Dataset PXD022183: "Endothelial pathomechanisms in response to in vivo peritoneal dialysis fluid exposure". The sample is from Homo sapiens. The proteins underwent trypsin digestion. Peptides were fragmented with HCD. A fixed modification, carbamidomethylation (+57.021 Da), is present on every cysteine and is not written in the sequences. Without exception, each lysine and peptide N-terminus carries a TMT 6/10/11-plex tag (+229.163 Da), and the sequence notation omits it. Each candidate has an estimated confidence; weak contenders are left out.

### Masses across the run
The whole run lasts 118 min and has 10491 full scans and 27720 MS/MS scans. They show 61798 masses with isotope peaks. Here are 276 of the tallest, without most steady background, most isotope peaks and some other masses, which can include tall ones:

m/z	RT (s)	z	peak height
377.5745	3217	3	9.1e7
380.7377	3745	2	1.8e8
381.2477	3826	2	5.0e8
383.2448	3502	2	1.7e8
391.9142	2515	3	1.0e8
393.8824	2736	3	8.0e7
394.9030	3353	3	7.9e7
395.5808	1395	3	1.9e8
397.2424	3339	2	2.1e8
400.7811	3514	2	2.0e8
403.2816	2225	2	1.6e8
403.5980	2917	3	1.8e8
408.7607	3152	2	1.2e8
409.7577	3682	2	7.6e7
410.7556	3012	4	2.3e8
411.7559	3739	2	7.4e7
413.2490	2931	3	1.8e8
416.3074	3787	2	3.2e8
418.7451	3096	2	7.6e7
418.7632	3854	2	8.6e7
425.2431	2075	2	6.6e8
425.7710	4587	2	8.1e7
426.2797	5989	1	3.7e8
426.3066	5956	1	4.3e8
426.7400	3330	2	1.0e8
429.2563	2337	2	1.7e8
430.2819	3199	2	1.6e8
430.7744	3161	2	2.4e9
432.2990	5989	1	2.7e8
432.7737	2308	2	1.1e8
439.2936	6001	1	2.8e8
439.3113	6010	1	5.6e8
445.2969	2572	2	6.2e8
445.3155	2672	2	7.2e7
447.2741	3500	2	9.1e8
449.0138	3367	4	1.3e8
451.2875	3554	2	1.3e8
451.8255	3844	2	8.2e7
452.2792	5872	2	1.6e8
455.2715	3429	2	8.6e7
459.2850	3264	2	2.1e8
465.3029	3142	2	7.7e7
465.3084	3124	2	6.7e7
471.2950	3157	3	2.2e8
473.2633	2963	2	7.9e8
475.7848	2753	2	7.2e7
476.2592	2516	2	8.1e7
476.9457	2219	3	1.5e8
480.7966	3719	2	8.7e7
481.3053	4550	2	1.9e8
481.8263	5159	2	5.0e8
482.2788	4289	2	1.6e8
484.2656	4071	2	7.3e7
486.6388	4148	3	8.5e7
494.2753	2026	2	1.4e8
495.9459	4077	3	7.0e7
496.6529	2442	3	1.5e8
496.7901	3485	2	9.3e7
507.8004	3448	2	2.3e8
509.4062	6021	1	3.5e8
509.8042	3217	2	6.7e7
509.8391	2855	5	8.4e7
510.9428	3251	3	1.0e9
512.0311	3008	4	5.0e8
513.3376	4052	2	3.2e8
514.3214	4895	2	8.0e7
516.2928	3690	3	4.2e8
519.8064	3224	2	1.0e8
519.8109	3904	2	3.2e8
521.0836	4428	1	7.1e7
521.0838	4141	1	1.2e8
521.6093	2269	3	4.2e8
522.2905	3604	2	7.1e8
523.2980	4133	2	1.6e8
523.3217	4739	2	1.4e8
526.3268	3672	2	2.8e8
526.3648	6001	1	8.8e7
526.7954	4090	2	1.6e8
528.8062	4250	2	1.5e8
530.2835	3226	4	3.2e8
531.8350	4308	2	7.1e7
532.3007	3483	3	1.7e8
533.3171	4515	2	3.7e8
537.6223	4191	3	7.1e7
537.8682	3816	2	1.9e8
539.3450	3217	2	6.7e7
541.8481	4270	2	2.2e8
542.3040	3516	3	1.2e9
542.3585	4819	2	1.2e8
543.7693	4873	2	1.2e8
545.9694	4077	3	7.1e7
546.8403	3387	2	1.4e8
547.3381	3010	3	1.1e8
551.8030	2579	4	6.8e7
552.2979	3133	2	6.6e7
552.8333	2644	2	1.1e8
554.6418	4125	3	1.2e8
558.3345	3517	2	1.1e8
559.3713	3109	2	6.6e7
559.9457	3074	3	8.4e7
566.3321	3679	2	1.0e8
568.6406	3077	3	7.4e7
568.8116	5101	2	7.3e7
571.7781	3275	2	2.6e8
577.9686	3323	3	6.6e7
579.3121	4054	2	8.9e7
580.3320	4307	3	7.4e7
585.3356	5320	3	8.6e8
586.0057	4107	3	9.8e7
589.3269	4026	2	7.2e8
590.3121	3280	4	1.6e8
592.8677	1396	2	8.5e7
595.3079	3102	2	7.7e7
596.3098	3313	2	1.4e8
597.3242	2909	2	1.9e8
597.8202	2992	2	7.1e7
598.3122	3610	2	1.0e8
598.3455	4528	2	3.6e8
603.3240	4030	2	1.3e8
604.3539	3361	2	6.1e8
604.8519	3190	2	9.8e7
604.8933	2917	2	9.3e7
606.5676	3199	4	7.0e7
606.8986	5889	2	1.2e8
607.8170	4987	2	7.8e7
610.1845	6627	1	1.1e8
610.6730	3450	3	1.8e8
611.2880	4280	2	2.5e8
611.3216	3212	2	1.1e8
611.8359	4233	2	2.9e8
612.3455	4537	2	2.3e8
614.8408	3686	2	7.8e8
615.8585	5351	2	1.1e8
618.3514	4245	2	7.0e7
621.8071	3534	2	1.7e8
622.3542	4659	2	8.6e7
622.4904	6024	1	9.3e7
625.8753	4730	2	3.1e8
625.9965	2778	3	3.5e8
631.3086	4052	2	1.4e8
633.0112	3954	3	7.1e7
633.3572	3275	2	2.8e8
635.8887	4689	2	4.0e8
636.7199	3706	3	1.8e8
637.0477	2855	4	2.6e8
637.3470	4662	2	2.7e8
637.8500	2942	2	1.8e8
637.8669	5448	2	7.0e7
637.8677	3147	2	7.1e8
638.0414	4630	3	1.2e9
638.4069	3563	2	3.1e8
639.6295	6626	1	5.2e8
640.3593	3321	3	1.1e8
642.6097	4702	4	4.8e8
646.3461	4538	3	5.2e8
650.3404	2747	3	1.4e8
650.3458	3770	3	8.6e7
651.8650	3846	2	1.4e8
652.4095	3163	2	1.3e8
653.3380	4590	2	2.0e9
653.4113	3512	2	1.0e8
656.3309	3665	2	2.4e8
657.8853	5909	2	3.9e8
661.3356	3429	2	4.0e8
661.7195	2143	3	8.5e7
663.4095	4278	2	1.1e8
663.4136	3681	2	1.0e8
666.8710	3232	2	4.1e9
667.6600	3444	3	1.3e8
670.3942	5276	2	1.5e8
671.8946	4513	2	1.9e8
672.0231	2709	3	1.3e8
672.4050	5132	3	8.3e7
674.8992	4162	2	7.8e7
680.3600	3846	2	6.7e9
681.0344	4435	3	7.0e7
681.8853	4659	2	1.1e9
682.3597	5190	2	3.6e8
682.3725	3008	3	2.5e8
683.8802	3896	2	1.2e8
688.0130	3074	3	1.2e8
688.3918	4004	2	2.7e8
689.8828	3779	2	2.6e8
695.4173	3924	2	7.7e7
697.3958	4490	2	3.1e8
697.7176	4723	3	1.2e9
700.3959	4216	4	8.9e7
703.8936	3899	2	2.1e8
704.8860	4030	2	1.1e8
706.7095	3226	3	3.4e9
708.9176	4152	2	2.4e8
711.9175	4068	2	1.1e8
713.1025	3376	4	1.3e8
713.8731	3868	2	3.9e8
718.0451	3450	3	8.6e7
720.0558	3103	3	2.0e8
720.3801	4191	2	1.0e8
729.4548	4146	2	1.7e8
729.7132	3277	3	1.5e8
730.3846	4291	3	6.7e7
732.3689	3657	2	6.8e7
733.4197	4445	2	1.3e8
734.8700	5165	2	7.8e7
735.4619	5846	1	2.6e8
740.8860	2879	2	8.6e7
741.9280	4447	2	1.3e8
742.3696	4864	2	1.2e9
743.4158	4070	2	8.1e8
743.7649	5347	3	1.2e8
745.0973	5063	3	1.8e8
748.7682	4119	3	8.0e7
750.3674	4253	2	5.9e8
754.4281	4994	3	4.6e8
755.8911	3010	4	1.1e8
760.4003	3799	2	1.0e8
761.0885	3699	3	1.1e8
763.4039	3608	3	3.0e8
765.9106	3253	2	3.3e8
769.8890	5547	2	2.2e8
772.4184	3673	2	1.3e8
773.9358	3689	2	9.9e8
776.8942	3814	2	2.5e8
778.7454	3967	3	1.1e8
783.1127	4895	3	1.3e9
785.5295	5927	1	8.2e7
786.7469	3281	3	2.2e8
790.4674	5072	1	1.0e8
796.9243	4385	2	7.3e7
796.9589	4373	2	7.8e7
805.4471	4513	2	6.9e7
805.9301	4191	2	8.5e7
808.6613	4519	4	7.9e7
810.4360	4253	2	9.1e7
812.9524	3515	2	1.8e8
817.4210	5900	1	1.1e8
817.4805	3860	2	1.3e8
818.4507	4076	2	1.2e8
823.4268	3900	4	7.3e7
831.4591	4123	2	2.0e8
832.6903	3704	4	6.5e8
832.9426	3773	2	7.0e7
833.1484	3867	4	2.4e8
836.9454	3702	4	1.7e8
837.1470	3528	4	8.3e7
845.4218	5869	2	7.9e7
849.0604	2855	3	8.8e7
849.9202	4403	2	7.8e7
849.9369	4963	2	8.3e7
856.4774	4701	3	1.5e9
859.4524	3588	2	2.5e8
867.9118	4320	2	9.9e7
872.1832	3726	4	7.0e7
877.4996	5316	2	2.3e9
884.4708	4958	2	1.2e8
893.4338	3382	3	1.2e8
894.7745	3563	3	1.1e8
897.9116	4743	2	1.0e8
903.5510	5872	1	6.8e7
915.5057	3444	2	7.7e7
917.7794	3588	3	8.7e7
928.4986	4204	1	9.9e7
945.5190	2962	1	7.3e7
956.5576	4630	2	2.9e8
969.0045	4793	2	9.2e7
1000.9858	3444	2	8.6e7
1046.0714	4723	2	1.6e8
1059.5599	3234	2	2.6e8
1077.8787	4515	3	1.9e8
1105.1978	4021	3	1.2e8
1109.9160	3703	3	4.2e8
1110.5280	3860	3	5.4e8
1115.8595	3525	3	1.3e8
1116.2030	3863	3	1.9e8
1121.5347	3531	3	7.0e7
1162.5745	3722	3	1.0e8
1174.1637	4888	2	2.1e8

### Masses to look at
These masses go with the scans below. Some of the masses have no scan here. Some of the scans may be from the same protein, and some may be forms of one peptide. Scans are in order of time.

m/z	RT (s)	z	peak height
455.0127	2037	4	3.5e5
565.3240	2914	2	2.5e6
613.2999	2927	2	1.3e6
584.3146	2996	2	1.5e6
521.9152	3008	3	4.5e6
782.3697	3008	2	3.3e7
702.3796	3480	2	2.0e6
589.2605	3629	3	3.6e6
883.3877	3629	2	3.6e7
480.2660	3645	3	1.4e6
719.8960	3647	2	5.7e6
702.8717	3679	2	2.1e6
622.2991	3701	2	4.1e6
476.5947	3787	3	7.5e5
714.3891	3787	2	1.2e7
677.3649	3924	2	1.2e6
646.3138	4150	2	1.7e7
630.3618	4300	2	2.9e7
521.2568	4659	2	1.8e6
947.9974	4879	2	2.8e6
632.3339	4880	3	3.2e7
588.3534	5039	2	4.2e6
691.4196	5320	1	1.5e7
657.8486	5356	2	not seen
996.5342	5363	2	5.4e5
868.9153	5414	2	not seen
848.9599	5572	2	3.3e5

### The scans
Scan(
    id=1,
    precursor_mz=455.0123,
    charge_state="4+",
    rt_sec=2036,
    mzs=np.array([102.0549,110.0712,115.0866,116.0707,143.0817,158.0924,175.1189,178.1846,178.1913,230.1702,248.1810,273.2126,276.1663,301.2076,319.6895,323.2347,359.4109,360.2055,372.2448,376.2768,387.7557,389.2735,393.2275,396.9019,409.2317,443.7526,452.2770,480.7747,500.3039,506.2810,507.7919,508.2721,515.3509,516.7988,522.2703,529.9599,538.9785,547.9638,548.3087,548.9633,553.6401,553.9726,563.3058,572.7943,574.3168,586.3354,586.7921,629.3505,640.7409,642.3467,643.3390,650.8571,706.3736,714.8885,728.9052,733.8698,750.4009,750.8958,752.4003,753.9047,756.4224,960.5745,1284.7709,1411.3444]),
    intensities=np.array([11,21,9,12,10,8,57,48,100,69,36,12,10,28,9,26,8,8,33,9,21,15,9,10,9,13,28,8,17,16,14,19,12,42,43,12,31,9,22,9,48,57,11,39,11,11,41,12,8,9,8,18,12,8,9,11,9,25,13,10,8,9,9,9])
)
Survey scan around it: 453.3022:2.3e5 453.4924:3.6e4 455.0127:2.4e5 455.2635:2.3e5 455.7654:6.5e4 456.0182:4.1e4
Matched peaks:
ion	m/z
y1	175.1189
y3++	323.2347
y4++	387.7557
y5++	452.2770
y6++	516.7988
y7+++	396.9019
y10+++	506.2810
b1	301.2076
b2	372.2448
b3	500.3039
b4	629.3505
b5++	393.2275
b7++	522.2703
b8++	586.7921
b9++	643.3390
b10+++	548.3087
y1-NH3	158.0924
y2-NH3	515.3509
y6-H2O++	507.7919
y7-NH3++	586.3354
y8-NH3++	650.8571
y9-NH3++	714.8885
y10-NH3++	750.4009
a1	273.2126
immonium E	102.0549
intact tag	230.1702
Candidates:
1. AAQEREEELKR [99%]
Protein: PALM2-AKAP2 fusion protein (PALM2AKAP2, Q9Y2D5)

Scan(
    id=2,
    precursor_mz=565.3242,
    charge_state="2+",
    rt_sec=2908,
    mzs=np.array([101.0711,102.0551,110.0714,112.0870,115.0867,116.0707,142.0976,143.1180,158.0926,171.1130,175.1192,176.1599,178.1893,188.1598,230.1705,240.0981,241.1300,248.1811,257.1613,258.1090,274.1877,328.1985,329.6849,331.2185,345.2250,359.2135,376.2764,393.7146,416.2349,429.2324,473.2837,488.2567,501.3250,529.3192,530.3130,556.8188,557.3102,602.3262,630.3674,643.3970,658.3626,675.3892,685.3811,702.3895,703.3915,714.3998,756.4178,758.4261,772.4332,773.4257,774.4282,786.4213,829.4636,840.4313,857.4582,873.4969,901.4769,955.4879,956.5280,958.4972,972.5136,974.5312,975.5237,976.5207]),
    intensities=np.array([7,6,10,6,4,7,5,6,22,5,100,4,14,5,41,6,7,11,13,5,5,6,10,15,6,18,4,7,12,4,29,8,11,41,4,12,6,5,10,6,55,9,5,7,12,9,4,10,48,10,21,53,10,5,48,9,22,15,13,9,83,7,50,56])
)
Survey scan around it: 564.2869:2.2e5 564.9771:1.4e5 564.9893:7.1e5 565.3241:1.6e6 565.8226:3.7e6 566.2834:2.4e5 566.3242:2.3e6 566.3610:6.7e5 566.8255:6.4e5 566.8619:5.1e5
Matched peaks:
ion	m/z
y1	175.1192
y2	274.1877
y3	345.2250
b1	359.2135
b2	488.2567
y1-NH3	158.0926
y2-NH3	257.1613
y3-NH3	328.1985
a1	331.2185
immonium E	102.0551
immonium R-NH3	112.0870
intact tag	230.1705
Candidates:
1. EELPSAVR [98%]
Protein: Protein Shroom2 (SHROOM2, Q13796)
Looks chimeric with: EGLEQAVR [z=2] - b2 416.2349, y4 473.2837, b3 529.3192, y5 602.3262, b4 658.3626, y7 772.4332, b5 786.4213, b6 857.4582, b7 956.5280

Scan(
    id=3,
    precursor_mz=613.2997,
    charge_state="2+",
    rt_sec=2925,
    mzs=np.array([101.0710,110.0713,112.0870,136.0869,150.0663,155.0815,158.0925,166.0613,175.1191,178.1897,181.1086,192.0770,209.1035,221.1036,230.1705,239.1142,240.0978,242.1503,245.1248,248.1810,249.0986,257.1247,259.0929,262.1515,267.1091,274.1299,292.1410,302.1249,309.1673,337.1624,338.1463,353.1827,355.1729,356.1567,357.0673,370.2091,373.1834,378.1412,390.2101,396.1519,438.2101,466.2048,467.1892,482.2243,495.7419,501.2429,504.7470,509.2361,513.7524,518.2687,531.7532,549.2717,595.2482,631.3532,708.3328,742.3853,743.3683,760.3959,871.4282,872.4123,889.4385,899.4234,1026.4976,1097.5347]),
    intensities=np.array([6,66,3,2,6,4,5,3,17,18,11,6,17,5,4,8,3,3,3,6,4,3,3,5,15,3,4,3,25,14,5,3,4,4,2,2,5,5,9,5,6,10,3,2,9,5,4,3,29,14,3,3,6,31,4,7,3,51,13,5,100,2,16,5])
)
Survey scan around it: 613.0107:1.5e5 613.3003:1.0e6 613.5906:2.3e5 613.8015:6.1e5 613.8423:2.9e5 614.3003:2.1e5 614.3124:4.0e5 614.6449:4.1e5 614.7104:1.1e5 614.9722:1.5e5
Matched peaks: no ion series assigned
Candidates: no peptide assigned

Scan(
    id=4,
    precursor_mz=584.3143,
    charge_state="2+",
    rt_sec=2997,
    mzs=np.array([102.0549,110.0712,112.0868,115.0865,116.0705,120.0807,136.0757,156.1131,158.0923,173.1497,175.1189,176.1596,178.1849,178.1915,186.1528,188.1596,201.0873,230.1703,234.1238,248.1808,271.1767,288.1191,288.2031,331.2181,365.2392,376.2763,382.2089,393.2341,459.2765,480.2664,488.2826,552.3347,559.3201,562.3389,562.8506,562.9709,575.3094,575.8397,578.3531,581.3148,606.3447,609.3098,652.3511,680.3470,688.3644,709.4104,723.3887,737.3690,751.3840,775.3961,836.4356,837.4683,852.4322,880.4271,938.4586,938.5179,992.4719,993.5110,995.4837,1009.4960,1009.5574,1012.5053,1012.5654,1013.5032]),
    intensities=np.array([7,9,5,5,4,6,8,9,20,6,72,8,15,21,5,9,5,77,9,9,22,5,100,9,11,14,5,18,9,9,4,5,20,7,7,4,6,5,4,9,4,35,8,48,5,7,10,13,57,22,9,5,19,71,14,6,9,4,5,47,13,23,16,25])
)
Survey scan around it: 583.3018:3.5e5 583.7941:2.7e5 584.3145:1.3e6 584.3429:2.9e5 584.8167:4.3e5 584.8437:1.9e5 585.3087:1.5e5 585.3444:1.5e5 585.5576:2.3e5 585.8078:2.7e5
Matched peaks:
ion	m/z
y1	175.1189
y2	288.2031
y4	488.2826
y5	559.3201
y6	688.3644
y7	775.3961
b1	393.2341
b2	480.2664
b3	609.3098
b4	680.3470
b5	751.3840
b6	880.4271
b7	993.5110
y1-NH3	158.0923
y2-NH3	271.1767
a1	365.2392
a3	581.3148
a4	652.3511
a5	723.3887
a6	852.4322
precursor-H2O++	575.3094
EA internal	201.0873
SEA internal	288.1191
immonium E	102.0549
immonium R-NH3	112.0868
immonium Y	136.0757
intact tag	230.1703
Candidates:
1. YSEAAELR [99%]
Protein: PALM2-AKAP2 fusion protein (PALM2AKAP2, Q9Y2D5)

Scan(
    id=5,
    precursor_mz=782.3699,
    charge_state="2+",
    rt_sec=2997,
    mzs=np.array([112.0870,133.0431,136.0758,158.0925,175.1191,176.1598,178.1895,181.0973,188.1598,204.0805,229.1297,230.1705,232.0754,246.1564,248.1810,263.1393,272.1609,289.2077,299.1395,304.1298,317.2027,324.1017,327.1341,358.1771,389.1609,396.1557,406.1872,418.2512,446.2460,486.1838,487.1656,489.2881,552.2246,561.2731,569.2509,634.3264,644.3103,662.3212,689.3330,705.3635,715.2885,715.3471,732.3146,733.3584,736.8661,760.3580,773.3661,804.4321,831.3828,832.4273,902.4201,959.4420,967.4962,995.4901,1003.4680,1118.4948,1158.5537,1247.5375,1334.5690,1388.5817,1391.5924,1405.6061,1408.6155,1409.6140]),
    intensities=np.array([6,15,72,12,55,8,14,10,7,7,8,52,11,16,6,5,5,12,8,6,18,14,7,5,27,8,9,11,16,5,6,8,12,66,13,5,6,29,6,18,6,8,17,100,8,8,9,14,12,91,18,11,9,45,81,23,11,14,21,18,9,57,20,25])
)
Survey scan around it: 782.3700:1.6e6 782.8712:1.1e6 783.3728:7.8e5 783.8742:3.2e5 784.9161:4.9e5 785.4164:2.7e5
Matched peaks:
ion	m/z
y1	175.1191
y2	246.1564
y3	406.1872
y4	569.2509
y5	732.3146
y6	831.3828
y7	902.4201
y8	1003.4680
y9	1118.4948
y10	1247.5375
b1	317.2027
b2	446.2460
b3	561.2731
b4	662.3212
b5	733.3584
b6	832.4273
b7	995.4901
b8	1158.5537
y1-NH3	158.0925
y2-NH3	229.1297
y3-NH3	389.1609
y4-NH3	552.2246
y5-NH3	715.2885
b4-H2O	644.3103
b5-H2O	715.3471
a1	289.2077
a2	418.2512
a4	634.3264
a5	705.3635
a6	804.4321
a7	967.4962
precursor-H2O++	773.3661
CA-CO internal	204.0805
CA internal	232.0754
VY internal	263.1393
TAV internal	272.1609
YY-CO internal	299.1395
YC internal	324.1017
YY internal	327.1341
YYC internal	487.1656
immonium R-NH3	112.0870
immonium C(cam)	133.0431
immonium Y	136.0758
intact tag	230.1705
Candidates:
1. SEDTAVYYCAR [99%]
Protein: Immunoglobulin heavy variable 1-3 (IGHV1-3, A0A0C4DH29) (or a close relative)

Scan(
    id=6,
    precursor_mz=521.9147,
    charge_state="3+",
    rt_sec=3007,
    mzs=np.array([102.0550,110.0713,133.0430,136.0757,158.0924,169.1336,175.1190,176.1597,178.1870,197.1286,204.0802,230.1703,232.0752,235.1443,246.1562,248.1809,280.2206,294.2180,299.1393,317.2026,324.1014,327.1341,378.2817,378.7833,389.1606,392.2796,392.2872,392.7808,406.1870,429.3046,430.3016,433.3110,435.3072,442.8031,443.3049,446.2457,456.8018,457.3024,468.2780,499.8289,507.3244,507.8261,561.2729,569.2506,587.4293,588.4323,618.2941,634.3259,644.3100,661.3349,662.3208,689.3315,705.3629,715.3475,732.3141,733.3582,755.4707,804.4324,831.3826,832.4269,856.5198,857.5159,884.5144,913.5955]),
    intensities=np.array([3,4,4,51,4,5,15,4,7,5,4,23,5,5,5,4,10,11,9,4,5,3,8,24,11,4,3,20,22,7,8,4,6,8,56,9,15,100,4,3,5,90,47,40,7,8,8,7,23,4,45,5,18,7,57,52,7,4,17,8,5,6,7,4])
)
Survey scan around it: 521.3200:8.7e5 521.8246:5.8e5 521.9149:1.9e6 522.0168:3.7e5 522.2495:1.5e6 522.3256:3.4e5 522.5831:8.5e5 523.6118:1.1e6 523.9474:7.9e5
Same neutral mass as scan 5, in a different charge state and at about the same time. Recurring here: that scan's b5, b6, y1, y2, y3, y4, y5 and y6.
Matched peaks:
ion	m/z
y1	175.1190
y2	246.1562
y3	406.1870
y4	569.2506
y5	732.3141
y6	831.3826
b1	317.2026
b2	446.2457
b3	561.2729
b4	662.3208
b5	733.3582
b6	832.4269
y1-NH3	158.0924
y3-NH3	389.1606
b4-H2O	644.3100
b5-H2O	715.3475
a4	634.3259
a5	705.3629
a6	804.4324
CA-CO internal	204.0802
CA internal	232.0752
YY-CO internal	299.1393
YC internal	324.1014
YY internal	327.1341
immonium E	102.0550
immonium C(cam)	133.0430
immonium Y	136.0757
intact tag	230.1703
Candidates:
1. SEDTAVYYCAR [99%]
Protein: Immunoglobulin heavy variable 1-3 (IGHV1-3, A0A0C4DH29) (or a close relative)

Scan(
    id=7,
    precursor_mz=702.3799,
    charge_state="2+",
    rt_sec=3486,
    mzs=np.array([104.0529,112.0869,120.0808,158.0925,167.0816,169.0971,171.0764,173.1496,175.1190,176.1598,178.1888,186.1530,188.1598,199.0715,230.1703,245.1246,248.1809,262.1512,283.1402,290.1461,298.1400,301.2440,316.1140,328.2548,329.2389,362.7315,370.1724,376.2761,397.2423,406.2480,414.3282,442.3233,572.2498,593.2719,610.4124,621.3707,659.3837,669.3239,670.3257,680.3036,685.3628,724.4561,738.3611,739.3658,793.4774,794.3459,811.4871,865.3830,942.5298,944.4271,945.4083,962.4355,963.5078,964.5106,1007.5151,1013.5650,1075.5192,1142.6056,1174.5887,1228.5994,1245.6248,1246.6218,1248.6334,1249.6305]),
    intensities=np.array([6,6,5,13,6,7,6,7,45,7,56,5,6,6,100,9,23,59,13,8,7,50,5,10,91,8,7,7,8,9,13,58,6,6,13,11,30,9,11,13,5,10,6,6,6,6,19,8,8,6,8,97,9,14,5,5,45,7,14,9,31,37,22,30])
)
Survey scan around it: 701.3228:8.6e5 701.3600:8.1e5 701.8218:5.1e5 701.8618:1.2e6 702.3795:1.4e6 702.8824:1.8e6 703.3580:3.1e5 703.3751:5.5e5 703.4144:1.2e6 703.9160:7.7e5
Matched peaks:
ion	m/z
y1	175.1190
y2	262.1512
y5	593.2719
y6	680.3036
y7	794.3459
y8	865.3830
y9	962.4355
y10	1075.5192
b1	329.2389
b2	442.3233
b4	610.4124
b5	724.4561
b6	811.4871
b7	942.5298
b8	1013.5650
b9	1142.6056
y1-NH3	158.0925
y2-NH3	245.1246
y9-H2O	944.4271
y9-NH3	945.4083
b6-H2O	793.4774
a1	301.2440
a2	414.3282
PA internal	169.0971
PAN internal	283.1402
PANS internal	370.1724
PANSMA internal	572.2498
immonium M	104.0529
immonium R-NH3	112.0869
intact tag	230.1703
Candidates:
1. VLPANSMAESR [99%]
Protein: Plasma membrane calcium-transporting ATPase 4 (ATP2B4, P23634)

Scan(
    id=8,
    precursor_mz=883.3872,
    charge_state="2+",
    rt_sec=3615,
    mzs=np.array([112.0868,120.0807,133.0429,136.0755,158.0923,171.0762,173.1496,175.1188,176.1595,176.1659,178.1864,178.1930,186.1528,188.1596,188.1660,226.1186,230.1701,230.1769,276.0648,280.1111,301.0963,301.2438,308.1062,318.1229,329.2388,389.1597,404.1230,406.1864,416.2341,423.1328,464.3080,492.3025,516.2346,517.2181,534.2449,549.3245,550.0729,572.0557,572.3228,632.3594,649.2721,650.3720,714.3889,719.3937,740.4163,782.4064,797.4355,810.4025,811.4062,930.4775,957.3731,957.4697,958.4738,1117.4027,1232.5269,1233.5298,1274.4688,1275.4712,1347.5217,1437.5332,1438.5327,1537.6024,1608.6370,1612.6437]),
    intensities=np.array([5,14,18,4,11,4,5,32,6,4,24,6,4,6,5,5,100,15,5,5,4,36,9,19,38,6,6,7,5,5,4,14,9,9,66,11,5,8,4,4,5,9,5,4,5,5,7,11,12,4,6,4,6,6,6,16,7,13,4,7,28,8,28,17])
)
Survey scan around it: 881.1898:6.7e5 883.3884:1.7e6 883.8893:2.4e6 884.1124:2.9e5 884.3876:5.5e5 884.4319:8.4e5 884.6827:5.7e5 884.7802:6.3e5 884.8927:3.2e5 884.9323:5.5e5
Matched peaks:
ion	m/z
y1	175.1188
y3	406.1864
y4	534.2449
y5	649.2721
y10	1274.4688
y11	1437.5332
b1	329.2388
b2	492.3025
b3	549.3245
b4	650.3720
b5	810.4025
b6	957.4697
b8	1232.5269
y1-NH3	158.0923
y2-NH3	318.1229
y3-NH3	389.1597
y4-H2O	516.2346
y4-NH3	517.2181
b4-H2O	632.3594
a1	301.2438
a2	464.3080
a5	782.4064
CD internal	276.0648
CF-CO internal	280.1111
CF internal	308.1062
CDQ internal	404.1230
FCD internal	423.1328
immonium R-NH3	112.0868
immonium F	120.0807
immonium C(cam)	133.0429
immonium Y	136.0755
intact tag	230.1701
Candidates:
1. VYGTCFCDQACR [99%]
Protein: Somatomedin-B and thrombospondin type-1 domain-containing protein (SBSPON, Q8IVN8)

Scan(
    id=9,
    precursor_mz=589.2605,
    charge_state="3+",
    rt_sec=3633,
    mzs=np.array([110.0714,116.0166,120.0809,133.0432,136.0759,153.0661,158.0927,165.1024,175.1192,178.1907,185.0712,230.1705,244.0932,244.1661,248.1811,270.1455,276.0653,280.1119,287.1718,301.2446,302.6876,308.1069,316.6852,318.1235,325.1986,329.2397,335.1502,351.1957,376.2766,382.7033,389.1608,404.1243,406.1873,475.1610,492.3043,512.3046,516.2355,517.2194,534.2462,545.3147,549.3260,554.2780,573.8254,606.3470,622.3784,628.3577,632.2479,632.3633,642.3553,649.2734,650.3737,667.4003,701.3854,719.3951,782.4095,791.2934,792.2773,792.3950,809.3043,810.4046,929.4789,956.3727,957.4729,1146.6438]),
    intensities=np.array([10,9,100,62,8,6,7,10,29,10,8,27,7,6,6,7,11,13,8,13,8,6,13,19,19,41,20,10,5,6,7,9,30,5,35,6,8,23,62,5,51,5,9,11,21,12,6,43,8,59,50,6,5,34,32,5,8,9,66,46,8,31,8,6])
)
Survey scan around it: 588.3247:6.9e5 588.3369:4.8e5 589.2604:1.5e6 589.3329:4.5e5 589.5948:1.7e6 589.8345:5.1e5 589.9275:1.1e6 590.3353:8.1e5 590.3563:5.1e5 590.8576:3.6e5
The same neutral mass as scan 8, at another charge and at about the same time. Recurring here: that scan's b3, b4, b5, b6, y1, y3, y4 and y5.
Matched peaks:
ion	m/z
y1	175.1192
y2	335.1502
y3	406.1873
y4	534.2462
y5	649.2734
y6	809.3043
y7	956.3727
b1	329.2397
b2	492.3043
b3	549.3260
b4	650.3737
b5	810.4046
b6	957.4729
y1-NH3	158.0927
y2-NH3	318.1235
y3-NH3	389.1608
y4-H2O	516.2355
y4-NH3	517.2194
y5-NH3	632.2479
y6-H2O	791.2934
y6-NH3	792.2773
b4-H2O	632.3633
b5-H2O	792.3950
a1	301.2446
a4	622.3784
a5	782.4095
a6	929.4789
DQ internal	244.0932
CD internal	276.0653
CF-CO internal	280.1119
CF internal	308.1069
CDQ internal	404.1243
CDQA internal	475.1610
immonium F	120.0809
immonium C(cam)	133.0432
immonium Y	136.0759
intact tag	230.1705
Candidates:
1. VYGTCFCDQACR [99%]
Protein: Somatomedin-B and thrombospondin type-1 domain-containing protein (SBSPON, Q8IVN8)

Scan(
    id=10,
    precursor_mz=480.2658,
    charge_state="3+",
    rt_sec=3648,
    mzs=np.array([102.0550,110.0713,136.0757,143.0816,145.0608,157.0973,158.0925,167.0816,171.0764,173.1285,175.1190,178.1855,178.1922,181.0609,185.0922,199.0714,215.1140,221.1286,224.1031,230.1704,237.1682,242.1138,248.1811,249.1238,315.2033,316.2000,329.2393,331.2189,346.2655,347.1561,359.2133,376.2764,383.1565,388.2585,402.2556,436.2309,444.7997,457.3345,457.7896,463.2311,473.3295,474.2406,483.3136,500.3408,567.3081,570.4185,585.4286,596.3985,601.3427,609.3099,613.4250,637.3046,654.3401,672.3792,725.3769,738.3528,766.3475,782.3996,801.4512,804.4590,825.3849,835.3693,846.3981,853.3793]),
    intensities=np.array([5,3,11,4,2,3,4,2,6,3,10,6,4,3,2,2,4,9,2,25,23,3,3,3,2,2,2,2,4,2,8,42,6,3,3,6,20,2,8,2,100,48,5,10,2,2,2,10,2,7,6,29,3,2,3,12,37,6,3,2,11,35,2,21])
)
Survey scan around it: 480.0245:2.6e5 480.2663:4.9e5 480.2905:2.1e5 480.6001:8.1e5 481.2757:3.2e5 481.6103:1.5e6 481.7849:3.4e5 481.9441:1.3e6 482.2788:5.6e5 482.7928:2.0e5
Matched peaks:
ion	m/z
y1	376.2764
y2	473.3295
y2++	237.1682
b1	359.2133
b2	474.2406
b3	637.3046
b4	766.3475
b5	853.3793
b5-H2O	835.3693
a1	331.2189
a3	609.3099
a4	738.3528
a5	825.3849
immonium E	102.0550
immonium Y	136.0757
intact tag	230.1704
Candidates:
1. EDYESLPK [99%]
Protein: Deoxynucleoside triphosphate triphosphohydrolase SAMHD1 (SAMHD1, Q9Y3Z3)

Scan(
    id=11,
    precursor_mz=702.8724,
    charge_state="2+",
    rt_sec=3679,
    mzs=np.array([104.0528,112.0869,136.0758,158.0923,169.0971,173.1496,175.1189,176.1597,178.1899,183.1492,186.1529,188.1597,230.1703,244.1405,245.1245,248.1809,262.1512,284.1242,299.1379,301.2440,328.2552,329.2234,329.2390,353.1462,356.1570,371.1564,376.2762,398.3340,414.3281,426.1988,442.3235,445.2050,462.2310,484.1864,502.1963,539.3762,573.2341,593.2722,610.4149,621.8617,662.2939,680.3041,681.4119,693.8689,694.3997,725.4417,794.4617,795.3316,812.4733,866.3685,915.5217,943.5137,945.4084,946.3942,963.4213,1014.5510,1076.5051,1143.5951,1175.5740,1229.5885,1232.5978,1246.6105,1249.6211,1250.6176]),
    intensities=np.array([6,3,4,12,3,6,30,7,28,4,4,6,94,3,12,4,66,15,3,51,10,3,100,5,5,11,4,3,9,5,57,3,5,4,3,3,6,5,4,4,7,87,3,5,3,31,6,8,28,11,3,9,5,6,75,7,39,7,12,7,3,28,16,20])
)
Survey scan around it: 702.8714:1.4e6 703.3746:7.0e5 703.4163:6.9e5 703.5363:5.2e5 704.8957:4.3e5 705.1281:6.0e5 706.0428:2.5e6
Relative to scan 7, the neutral mass is about 0.98 Da heavier. Recurring here: scan 7's b1, b2, b4, y1, y2, y5 and y6. Shifted by that mass: that scan's b5 to 725.4417, b6 to 812.4733, b7 to 943.5137, b8 to 1014.5510, b9 to 1143.5951.
Matched peaks:
ion	m/z
y1	175.1189
y2	262.1512
y4	462.2310
y5	593.2722
y6	680.3041
y7	795.3316
y8	866.3685
y9	963.4213
y10	1076.5051
b1	329.2390
b2	442.3235
b3	539.3762
b4	610.4149
b5	725.4417
b6	812.4733
b7	943.5137
b8	1014.5510
b9	1143.5951
y1-NH3	158.0923
y2-H2O	244.1405
y2-NH3	245.1245
y4-NH3	445.2050
y6-H2O	662.2939
y9-H2O	945.4084
y9-NH3	946.3942
b6-H2O	794.4617
a1	301.2440
a2	414.3281
a7	915.5217
precursor-H2O++	693.8689
PA internal	169.0971
PAN(deam) internal	284.1242
PAN(deam)S internal	371.1564
PAN(deam)SM internal	502.1963
PAN(deam)SMA internal	573.2341
immonium M	104.0528
immonium R-NH3	112.0869
intact tag	230.1703
Candidates:
1. VLPAN(deam)SMAESR [99%]
Protein: Plasma membrane calcium-transporting ATPase 4 (ATP2B4, P23634)

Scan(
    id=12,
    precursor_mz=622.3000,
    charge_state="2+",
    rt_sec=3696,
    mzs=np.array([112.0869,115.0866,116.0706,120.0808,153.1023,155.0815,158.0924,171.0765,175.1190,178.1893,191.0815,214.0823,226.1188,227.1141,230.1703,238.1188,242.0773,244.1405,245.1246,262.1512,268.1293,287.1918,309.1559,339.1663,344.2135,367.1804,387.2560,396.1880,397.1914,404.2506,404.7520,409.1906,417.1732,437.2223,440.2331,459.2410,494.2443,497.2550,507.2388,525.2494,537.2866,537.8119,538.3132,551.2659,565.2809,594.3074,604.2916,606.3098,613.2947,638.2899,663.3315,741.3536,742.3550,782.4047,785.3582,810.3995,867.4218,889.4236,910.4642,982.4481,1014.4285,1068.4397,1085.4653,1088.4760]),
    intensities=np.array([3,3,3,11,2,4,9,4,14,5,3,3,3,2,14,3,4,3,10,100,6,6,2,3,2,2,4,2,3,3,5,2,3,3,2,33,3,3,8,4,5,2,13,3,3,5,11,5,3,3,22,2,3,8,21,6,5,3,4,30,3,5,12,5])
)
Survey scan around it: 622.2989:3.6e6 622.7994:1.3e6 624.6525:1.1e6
Matched peaks: no ion series assigned
Candidates: no confident match

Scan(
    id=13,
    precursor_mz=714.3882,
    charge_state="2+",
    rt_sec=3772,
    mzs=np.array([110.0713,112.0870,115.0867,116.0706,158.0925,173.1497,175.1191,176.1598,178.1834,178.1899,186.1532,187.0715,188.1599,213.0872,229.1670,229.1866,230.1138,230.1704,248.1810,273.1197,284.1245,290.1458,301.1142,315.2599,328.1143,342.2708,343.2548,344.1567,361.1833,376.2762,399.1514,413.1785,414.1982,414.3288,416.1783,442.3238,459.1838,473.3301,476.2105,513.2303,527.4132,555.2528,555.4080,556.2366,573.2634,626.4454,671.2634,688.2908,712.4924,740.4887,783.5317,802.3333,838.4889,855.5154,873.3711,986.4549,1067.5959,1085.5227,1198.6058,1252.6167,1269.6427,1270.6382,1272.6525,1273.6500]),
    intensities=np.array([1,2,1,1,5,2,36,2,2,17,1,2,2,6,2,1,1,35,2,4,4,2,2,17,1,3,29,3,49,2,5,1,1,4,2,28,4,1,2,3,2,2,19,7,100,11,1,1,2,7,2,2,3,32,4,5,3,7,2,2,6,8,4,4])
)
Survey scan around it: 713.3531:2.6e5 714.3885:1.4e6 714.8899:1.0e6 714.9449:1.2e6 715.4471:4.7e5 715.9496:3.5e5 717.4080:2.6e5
Matched peaks:
ion	m/z
y1	175.1191
y2	290.1458
y3	361.1833
y4	476.2105
y5	573.2634
y6	688.2908
y7	802.3333
y8	873.3711
y9	986.4549
y10	1085.5227
b1	343.2548
b2	442.3238
b3	555.4080
b4	626.4454
b5	740.4887
b6	855.5154
b8	1067.5959
y1-NH3	158.0925
y2-NH3	273.1197
y3-NH3	344.1567
y4-NH3	459.1838
y5-H2O	555.2528
y5-NH3	556.2366
y6-NH3	671.2634
b6-NH3	838.4889
a1	315.2599
a2	414.3288
a3	527.4132
a5	712.4924
DA internal	187.0715
DP internal	213.0872
PDA internal	284.1245
AND internal	301.1142
DPD internal	328.1143
DPDA internal	399.1514
LAND internal	414.1982
immonium R-NH3	112.0870
intact tag	230.1704
Candidates:
1. IVLANDPDADR [99%]
Protein: Phosphopentomutase (PGM2, Q96G03)

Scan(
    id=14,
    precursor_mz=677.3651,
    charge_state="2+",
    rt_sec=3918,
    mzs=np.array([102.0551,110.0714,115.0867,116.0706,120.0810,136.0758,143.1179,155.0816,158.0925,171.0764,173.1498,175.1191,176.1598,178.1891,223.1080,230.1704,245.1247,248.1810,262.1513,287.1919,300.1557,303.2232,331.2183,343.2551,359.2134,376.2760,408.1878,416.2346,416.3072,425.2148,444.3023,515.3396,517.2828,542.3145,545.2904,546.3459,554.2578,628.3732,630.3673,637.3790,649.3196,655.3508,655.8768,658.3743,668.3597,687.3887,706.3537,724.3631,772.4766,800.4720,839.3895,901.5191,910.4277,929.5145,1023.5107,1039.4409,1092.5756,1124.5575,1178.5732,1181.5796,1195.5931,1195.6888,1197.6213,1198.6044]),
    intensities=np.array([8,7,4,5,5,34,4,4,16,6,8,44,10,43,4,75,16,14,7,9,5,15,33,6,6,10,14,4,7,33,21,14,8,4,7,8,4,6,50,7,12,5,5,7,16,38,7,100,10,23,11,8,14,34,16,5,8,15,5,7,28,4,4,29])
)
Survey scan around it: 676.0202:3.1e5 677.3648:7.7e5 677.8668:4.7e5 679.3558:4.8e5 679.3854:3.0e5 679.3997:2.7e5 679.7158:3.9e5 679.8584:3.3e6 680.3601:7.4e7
Matched peaks:
ion	m/z
y1	175.1191
y2	262.1513
y3	425.2148
y4	554.2578
y6	724.3631
y7	839.3895
y8	910.4277
y9	1023.5107
b1	331.2183
b2	444.3023
b3	515.3396
b4	630.3673
b5	687.3887
b6	800.4720
b7	929.5145
b8	1092.5756
y1-NH3	158.0925
y2-NH3	245.1247
y3-NH3	408.1878
y6-H2O	706.3537
a1	303.2232
a2	416.3072
a6	772.4766
a7	901.5191
precursor-H2O++	668.3597
LAD internal	300.1557
immonium E	102.0551
immonium Y	136.0758
intact tag	230.1704
Candidates:
1. TLADGLEYSR [99%]
Protein: Methylmalonyl-CoA mutase, mitochondrial (MMUT, P22033)

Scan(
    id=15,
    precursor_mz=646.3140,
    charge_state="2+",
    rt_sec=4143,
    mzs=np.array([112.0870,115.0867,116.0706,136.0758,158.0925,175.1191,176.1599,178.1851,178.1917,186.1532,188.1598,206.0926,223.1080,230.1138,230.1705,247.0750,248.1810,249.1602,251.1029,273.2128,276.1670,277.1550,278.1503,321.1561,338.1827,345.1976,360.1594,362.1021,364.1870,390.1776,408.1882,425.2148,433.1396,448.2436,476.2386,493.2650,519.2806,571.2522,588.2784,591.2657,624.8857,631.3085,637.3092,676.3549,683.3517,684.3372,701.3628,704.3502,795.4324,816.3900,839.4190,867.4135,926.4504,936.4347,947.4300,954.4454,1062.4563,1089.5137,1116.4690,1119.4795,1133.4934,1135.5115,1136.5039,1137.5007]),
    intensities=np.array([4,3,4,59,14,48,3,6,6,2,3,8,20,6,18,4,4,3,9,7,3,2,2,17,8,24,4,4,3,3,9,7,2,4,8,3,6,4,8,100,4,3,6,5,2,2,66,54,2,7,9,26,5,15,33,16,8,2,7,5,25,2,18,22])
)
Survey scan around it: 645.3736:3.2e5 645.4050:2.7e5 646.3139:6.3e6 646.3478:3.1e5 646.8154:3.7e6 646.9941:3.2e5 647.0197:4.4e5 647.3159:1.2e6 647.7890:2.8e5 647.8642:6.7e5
Matched peaks:
ion	m/z
y1	175.1191
y2	338.1827
y3	425.2148
y4	588.2784
y5	701.3628
y6	816.3900
y7	947.4300
b1	345.1976
b2	476.2386
b3	591.2657
b4	704.3502
b5	867.4135
b6	954.4454
y1-NH3	158.0925
y2-NH3	321.1561
y3-NH3	408.1882
y4-NH3	571.2522
y5-H2O	683.3517
y5-NH3	684.3372
b6-H2O	936.4347
a2	448.2436
a4	676.3549
a5	839.4190
a6	926.4504
precursor-H2O++	637.3092
YS-CO internal	223.1080
MD internal	247.0750
LY-CO internal	249.1602
YS internal	251.1029
LY internal	277.1550
MDL internal	360.1594
LYS internal	364.1870
immonium R-NH3	112.0870
immonium Y	136.0758
intact tag	230.1705
Candidates:
1. DMDLYSYR [99%]
Protein: Methylmalonate-semialdehyde/malonate-semialdehyde dehydrogenase [acylating], mitochondrial (ALDH6A1, Q02252)

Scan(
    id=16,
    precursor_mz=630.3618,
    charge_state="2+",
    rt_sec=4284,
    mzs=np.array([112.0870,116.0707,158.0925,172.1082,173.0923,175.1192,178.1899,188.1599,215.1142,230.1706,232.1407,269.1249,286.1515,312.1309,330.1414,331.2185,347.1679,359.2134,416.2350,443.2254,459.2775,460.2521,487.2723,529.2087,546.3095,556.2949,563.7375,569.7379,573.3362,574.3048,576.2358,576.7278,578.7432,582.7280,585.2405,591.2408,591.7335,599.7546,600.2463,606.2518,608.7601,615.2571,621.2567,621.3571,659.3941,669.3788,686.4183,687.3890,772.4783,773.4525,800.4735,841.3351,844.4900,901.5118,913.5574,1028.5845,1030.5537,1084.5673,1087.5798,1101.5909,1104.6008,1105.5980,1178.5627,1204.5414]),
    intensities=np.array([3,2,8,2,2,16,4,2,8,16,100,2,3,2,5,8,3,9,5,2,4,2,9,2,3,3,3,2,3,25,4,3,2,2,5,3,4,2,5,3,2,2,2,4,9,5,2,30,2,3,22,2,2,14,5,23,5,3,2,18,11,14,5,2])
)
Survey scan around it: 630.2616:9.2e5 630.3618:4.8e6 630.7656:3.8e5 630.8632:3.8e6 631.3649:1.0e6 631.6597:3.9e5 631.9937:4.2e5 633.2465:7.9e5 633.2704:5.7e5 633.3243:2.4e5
Matched peaks:
ion	m/z
y1	175.1192
y2	232.1407
y3	347.1679
y4	460.2521
y5	573.3362
y6	686.4183
y7	773.4525
y8	844.4900
y9	901.5118
b1	359.2134
b2	416.2350
b3	487.2723
b4	574.3048
b5	687.3890
b6	800.4735
b7	913.5574
b8	1028.5845
y1-NH3	158.0925
y2-NH3	215.1142
y3-NH3	330.1414
y4-NH3	443.2254
b4-H2O	556.2949
b5-H2O	669.3788
a1	331.2185
a3	459.2775
a4	546.3095
a5	659.3941
a6	772.4783
precursor-H2O++	621.3571
immonium R-NH3	112.0870
intact tag	230.1706
Candidates:
1. EGASILLDGR [99%]
Protein: Methylmalonate-semialdehyde/malonate-semialdehyde dehydrogenase [acylating], mitochondrial (ALDH6A1, Q02252)

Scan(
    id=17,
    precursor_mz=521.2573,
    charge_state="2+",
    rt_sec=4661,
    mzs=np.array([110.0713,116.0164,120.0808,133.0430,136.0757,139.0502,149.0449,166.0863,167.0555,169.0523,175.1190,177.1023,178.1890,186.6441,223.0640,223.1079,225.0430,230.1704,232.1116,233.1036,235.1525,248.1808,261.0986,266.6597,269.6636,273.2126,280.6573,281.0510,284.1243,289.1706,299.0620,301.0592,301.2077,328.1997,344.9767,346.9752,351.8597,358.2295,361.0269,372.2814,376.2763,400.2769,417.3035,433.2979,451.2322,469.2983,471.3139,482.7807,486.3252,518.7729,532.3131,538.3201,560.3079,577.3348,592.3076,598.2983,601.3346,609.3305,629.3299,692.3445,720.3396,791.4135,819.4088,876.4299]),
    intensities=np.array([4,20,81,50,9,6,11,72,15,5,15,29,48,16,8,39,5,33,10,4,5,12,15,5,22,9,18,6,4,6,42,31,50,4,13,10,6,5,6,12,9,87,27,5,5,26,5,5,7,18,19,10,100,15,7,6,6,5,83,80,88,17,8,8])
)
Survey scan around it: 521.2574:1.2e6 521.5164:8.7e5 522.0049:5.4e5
Matched peaks:
ion	m/z
y1	166.0863
y2	223.1079
b1	301.2077
b2	400.2769
b3	560.3079
b4	720.3396
b5	819.4088
b6	876.4299
a1	273.2126
a2	372.2814
a3	532.3131
a4	692.3445
a5	791.4135
immonium F	120.0808
immonium C(cam)	133.0430
intact tag	230.1704
Candidates:
1. AVCCVGF [98%]
Protein: Echinoderm microtubule-associated protein-like 2 (EML2, O95834)

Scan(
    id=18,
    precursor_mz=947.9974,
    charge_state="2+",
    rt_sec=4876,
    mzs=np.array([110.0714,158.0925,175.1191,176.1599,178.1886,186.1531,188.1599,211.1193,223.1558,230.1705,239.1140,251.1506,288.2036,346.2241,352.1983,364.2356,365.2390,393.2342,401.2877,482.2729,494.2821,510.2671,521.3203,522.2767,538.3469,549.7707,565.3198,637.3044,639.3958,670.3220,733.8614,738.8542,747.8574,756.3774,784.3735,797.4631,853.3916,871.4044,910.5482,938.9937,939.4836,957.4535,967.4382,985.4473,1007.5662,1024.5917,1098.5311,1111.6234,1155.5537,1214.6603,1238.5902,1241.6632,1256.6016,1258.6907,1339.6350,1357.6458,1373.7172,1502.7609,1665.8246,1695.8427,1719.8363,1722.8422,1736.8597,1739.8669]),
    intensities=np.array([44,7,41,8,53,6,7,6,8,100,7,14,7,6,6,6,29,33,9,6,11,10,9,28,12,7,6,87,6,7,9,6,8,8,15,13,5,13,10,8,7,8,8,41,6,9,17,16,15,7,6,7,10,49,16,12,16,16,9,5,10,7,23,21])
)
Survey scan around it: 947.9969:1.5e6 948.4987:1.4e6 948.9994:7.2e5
Matched peaks:
ion	m/z
y1	175.1191
y2	288.2036
y3	401.2877
y4	538.3469
y5	639.3958
y7	797.4631
y8	910.5482
y9	1024.5917
y10	1111.6234
y11	1258.6907
y12	1373.7172
y13	1502.7609
b1	393.2342
b2	522.2767
b3	637.3044
b4	784.3735
b5	871.4044
b6	985.4473
b7	1098.5311
b8	1155.5537
b9	1256.6016
b10	1357.6458
b11++	747.8574
y1-NH3	158.0925
y4-NH3	521.3203
y9-NH3	1007.5662
y11-NH3	1241.6632
b5-H2O	853.3916
b6-H2O	967.4382
b9-H2O	1238.5902
b10-H2O	1339.6350
b11-H2O++	738.8542
a1	365.2390
a2	494.2821
a4	756.3774
a6	957.4535
precursor-H2O++	938.9937
precursor-NH3++	939.4836
TH-CO internal	211.1193
HL-CO internal	223.1558
TH internal	239.1140
HL internal	251.1506
THL internal	352.1983
HLL internal	364.2356
immonium H	110.0714
intact tag	230.1705
Candidates:
1. YEDFSNLGTTHLLR [99%]
Protein: Cytochrome b-c1 complex subunit 2, mitochondrial (UQCRC2, P22695)

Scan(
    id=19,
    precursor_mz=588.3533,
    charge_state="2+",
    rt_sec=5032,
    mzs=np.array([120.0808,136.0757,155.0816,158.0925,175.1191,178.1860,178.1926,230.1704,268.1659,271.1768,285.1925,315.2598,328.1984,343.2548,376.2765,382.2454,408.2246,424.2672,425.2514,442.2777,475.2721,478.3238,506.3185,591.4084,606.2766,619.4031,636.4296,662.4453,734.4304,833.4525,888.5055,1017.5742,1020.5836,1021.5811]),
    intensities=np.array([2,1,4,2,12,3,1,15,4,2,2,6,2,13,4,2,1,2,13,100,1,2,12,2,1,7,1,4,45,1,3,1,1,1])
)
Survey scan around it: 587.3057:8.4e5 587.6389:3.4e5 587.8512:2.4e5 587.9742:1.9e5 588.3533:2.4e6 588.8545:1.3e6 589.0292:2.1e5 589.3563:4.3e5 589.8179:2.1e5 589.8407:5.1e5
Matched peaks:
ion	m/z
y1	175.1191
y4	442.2777
y7	833.4525
b1	343.2548
b2	506.3185
b3	619.4031
b4	734.4304
b6	888.5055
y1-NH3	158.0925
y2-NH3	271.1768
y3-NH3	328.1984
y4-H2O	424.2672
y4-NH3	425.2514
y7-H2O++	408.2246
a1	315.2598
a2	478.3238
a3	591.4084
PG internal	155.0816
PGL internal	268.1659
immonium Y	136.0757
intact tag	230.1704
Candidates:
1. LYLDPGLR [99%]
Protein: Multifunctional procollagen lysine hydroxylase and glycosyltransferase LH3 (PLOD3, O60568)

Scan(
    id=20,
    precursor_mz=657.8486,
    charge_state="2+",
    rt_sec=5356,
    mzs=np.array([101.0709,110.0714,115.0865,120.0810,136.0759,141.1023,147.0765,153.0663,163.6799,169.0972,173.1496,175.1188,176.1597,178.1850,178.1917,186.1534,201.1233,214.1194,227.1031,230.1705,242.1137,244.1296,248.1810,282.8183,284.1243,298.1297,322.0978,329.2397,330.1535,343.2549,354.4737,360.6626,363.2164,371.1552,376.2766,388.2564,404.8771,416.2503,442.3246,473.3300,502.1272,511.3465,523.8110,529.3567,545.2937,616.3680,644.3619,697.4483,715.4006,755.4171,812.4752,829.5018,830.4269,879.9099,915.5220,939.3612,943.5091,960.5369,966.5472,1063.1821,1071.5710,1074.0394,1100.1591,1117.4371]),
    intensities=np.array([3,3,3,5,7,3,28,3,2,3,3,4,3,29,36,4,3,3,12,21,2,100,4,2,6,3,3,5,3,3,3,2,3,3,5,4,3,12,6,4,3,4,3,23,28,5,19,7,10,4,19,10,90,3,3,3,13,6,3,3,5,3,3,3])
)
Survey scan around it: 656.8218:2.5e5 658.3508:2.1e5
Matched peaks:
ion	m/z
y1	147.0765
y2	244.1296
b1	416.2503
b2	545.2937
b3	644.3619
b4	715.4006
b5	830.4269
b6	943.5091
b7	1071.5710
y2-NH3	227.1031
a1	388.2564
a3	616.3680
a6	915.5220
immonium Q	101.0709
intact tag	230.1705
Candidates:
1. WEVADLQPQ [99%]
Protein: Cytochrome b-c1 complex subunit 2, mitochondrial (UQCRC2, P22695)

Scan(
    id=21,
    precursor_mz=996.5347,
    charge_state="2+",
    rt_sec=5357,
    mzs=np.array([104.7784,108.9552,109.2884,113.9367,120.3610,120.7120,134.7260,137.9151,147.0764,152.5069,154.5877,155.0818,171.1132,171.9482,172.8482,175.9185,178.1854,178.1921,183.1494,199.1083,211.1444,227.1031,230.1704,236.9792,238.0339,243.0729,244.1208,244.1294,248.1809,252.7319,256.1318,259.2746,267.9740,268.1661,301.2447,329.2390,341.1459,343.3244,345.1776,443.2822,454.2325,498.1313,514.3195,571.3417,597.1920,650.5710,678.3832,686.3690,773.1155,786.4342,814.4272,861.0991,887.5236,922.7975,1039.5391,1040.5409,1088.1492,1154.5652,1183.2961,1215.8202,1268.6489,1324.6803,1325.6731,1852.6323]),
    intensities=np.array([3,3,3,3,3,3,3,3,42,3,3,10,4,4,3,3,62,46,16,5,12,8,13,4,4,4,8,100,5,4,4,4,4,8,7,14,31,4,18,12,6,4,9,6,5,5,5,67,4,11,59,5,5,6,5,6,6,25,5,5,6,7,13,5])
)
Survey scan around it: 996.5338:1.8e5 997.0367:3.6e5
Matched peaks:
ion	m/z
y1	147.0764
y2	244.1294
y3	345.1776
b1	329.2390
b2	443.2822
b3	514.3195
b4	571.3417
b5	686.3690
b6	814.4272
b9	1039.5391
b10	1154.5652
b12	1324.6803
y2-NH3	227.1031
a1	301.2447
a6	786.4342
PG internal	155.0818
LG internal	171.1132
PL-CO internal	183.1494
TP internal	199.1083
PL internal	211.1444
LGP internal	268.1661
DQP internal	341.1459
PGADL internal	454.2325
intact tag	230.1704
Candidates:
1. VNAGDQPGADLGPLITPQ [99%]
Protein: Methylmalonate-semialdehyde/malonate-semialdehyde dehydrogenase [acylating], mitochondrial (ALDH6A1, Q02252)

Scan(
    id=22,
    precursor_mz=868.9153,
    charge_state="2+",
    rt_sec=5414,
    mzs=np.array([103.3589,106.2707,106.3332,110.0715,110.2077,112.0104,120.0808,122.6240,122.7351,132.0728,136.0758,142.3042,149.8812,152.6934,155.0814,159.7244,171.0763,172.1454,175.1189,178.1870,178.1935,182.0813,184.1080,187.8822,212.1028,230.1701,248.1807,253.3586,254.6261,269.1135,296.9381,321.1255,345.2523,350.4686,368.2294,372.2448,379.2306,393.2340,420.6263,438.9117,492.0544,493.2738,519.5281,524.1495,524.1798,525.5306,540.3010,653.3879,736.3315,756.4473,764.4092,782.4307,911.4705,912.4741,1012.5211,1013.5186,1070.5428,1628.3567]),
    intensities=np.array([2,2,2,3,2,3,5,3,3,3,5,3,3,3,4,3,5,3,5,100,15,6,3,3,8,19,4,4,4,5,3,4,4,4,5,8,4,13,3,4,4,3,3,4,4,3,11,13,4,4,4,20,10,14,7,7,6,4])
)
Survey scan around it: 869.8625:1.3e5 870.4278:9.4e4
Matched peaks:
ion	m/z
y1	182.0813
y2	269.1135
b1	393.2340
b2	540.3010
b3	653.3879
b4	782.4307
b5	911.4705
b6	1012.5211
immonium F	120.0808
immonium Y	136.0758
intact tag	230.1701
b6 iso1	1013.5186
Candidates:
1. YFLEETGPNSTSY [99%]
Protein: Malonyl-CoA decarboxylase, mitochondrial (MLYCD, O95822)

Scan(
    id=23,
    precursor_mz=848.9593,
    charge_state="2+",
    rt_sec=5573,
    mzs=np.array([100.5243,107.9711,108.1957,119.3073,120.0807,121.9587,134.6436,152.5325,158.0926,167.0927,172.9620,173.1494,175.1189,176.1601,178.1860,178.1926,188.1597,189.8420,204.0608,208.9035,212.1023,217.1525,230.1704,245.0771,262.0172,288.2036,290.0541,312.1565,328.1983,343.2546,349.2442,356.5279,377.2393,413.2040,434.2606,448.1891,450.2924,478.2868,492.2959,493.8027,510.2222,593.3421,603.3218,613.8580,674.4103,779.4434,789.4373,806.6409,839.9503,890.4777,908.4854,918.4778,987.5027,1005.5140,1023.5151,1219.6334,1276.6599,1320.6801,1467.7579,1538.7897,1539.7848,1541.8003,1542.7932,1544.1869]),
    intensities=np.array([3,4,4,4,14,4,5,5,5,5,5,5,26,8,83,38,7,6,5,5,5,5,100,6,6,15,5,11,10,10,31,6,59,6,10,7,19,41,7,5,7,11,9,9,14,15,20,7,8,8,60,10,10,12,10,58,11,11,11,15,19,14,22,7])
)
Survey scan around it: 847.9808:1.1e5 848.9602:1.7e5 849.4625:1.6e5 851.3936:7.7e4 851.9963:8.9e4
Matched peaks:
ion	m/z
y1	175.1189
y4	492.2959
y5	593.3421
y7	779.4434
y8	908.4854
y9	1023.5151
y11	1219.6334
y12	1320.6801
b1	377.2393
b2	478.2868
b4	674.4103
b5	789.4373
b6	918.4778
b7	1005.5140
y1-NH3	158.0926
y3-NH3	328.1983
y8-H2O	890.4777
b7-H2O	987.5027
a1	349.2442
a2	450.2924
precursor-H2O++	839.9503
DE internal	245.0771
PVD internal	312.1565
TPVD internal	413.2040
immonium F	120.0807
intact tag	230.1704
Candidates:
1. FTPVDESVTFIGR [99%]
Protein: WASH complex subunit 5 (WASHC5, Q12768)

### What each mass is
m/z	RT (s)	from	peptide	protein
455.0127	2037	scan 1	AAQEREEELKR	PALM2AKAP2
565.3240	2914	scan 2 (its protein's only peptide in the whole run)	EELPSAVR	SHROOM2 (rests on one peptide)
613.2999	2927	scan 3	unknown	-
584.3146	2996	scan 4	YSEAAELR	PALM2AKAP2
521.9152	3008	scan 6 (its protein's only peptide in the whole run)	SEDTAVYYCAR	IGHV1-3 (or a close relative) (rests on one peptide)
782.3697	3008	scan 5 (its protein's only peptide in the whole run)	SEDTAVYYCAR	IGHV1-3 (or a close relative) (rests on one peptide)
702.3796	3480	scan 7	VLPANSMAESR	ATP2B4
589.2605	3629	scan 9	VYGTCFCDQACR	SBSPON
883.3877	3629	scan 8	VYGTCFCDQACR	SBSPON
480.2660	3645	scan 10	EDYESLPK	SAMHD1
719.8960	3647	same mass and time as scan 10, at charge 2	EDYESLPK	SAMHD1
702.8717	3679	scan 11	VLPAN(deam)SMAESR	ATP2B4
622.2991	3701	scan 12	unknown	-
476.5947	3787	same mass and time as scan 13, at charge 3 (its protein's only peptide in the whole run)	IVLANDPDADR	PGM2 (rests on one peptide)
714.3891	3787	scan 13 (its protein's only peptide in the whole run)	IVLANDPDADR	PGM2 (rests on one peptide)
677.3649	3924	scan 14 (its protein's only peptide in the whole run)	TLADGLEYSR	MMUT (rests on one peptide)
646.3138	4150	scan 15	DMDLYSYR	ALDH6A1
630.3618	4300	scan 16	EGASILLDGR	ALDH6A1
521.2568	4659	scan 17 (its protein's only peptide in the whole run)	AVCCVGF	EML2 (rests on one peptide)
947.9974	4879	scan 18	YEDFSNLGTTHLLR	UQCRC2
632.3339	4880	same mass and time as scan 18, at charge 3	YEDFSNLGTTHLLR	UQCRC2
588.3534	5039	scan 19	LYLDPGLR	PLOD3
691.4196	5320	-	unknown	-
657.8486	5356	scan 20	WEVADLQPQ	UQCRC2
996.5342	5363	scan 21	VNAGDQPGADLGPLITPQ	ALDH6A1
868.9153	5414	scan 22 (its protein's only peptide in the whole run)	YFLEETGPNSTSY	MLYCD (rests on one peptide)
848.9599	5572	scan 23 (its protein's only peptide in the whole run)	FTPVDESVTFIGR	WASHC5 (rests on one peptide)

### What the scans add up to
- Scans 1 and 4: 2 peptides of PALM2-AKAP2 fusion protein (PALM2AKAP2, Q9Y2D5). These scans cover residues 915-922 and 959-969 of its 1103 residues.
- Scans 15, 16 and 21: 3 peptides of Methylmalonate-semialdehyde/malonate-semialdehyde dehydrogenase [acylating], mitochondrial (ALDH6A1, Q02252). These scans cover residues 166-173, 345-362 and 377-386 of its 535 residues.
- Scans 18 and 20: 2 peptides of Cytochrome b-c1 complex subunit 2, mitochondrial (UQCRC2, P22695). These scans cover residues 71-84 and 149-157 of its 453 residues.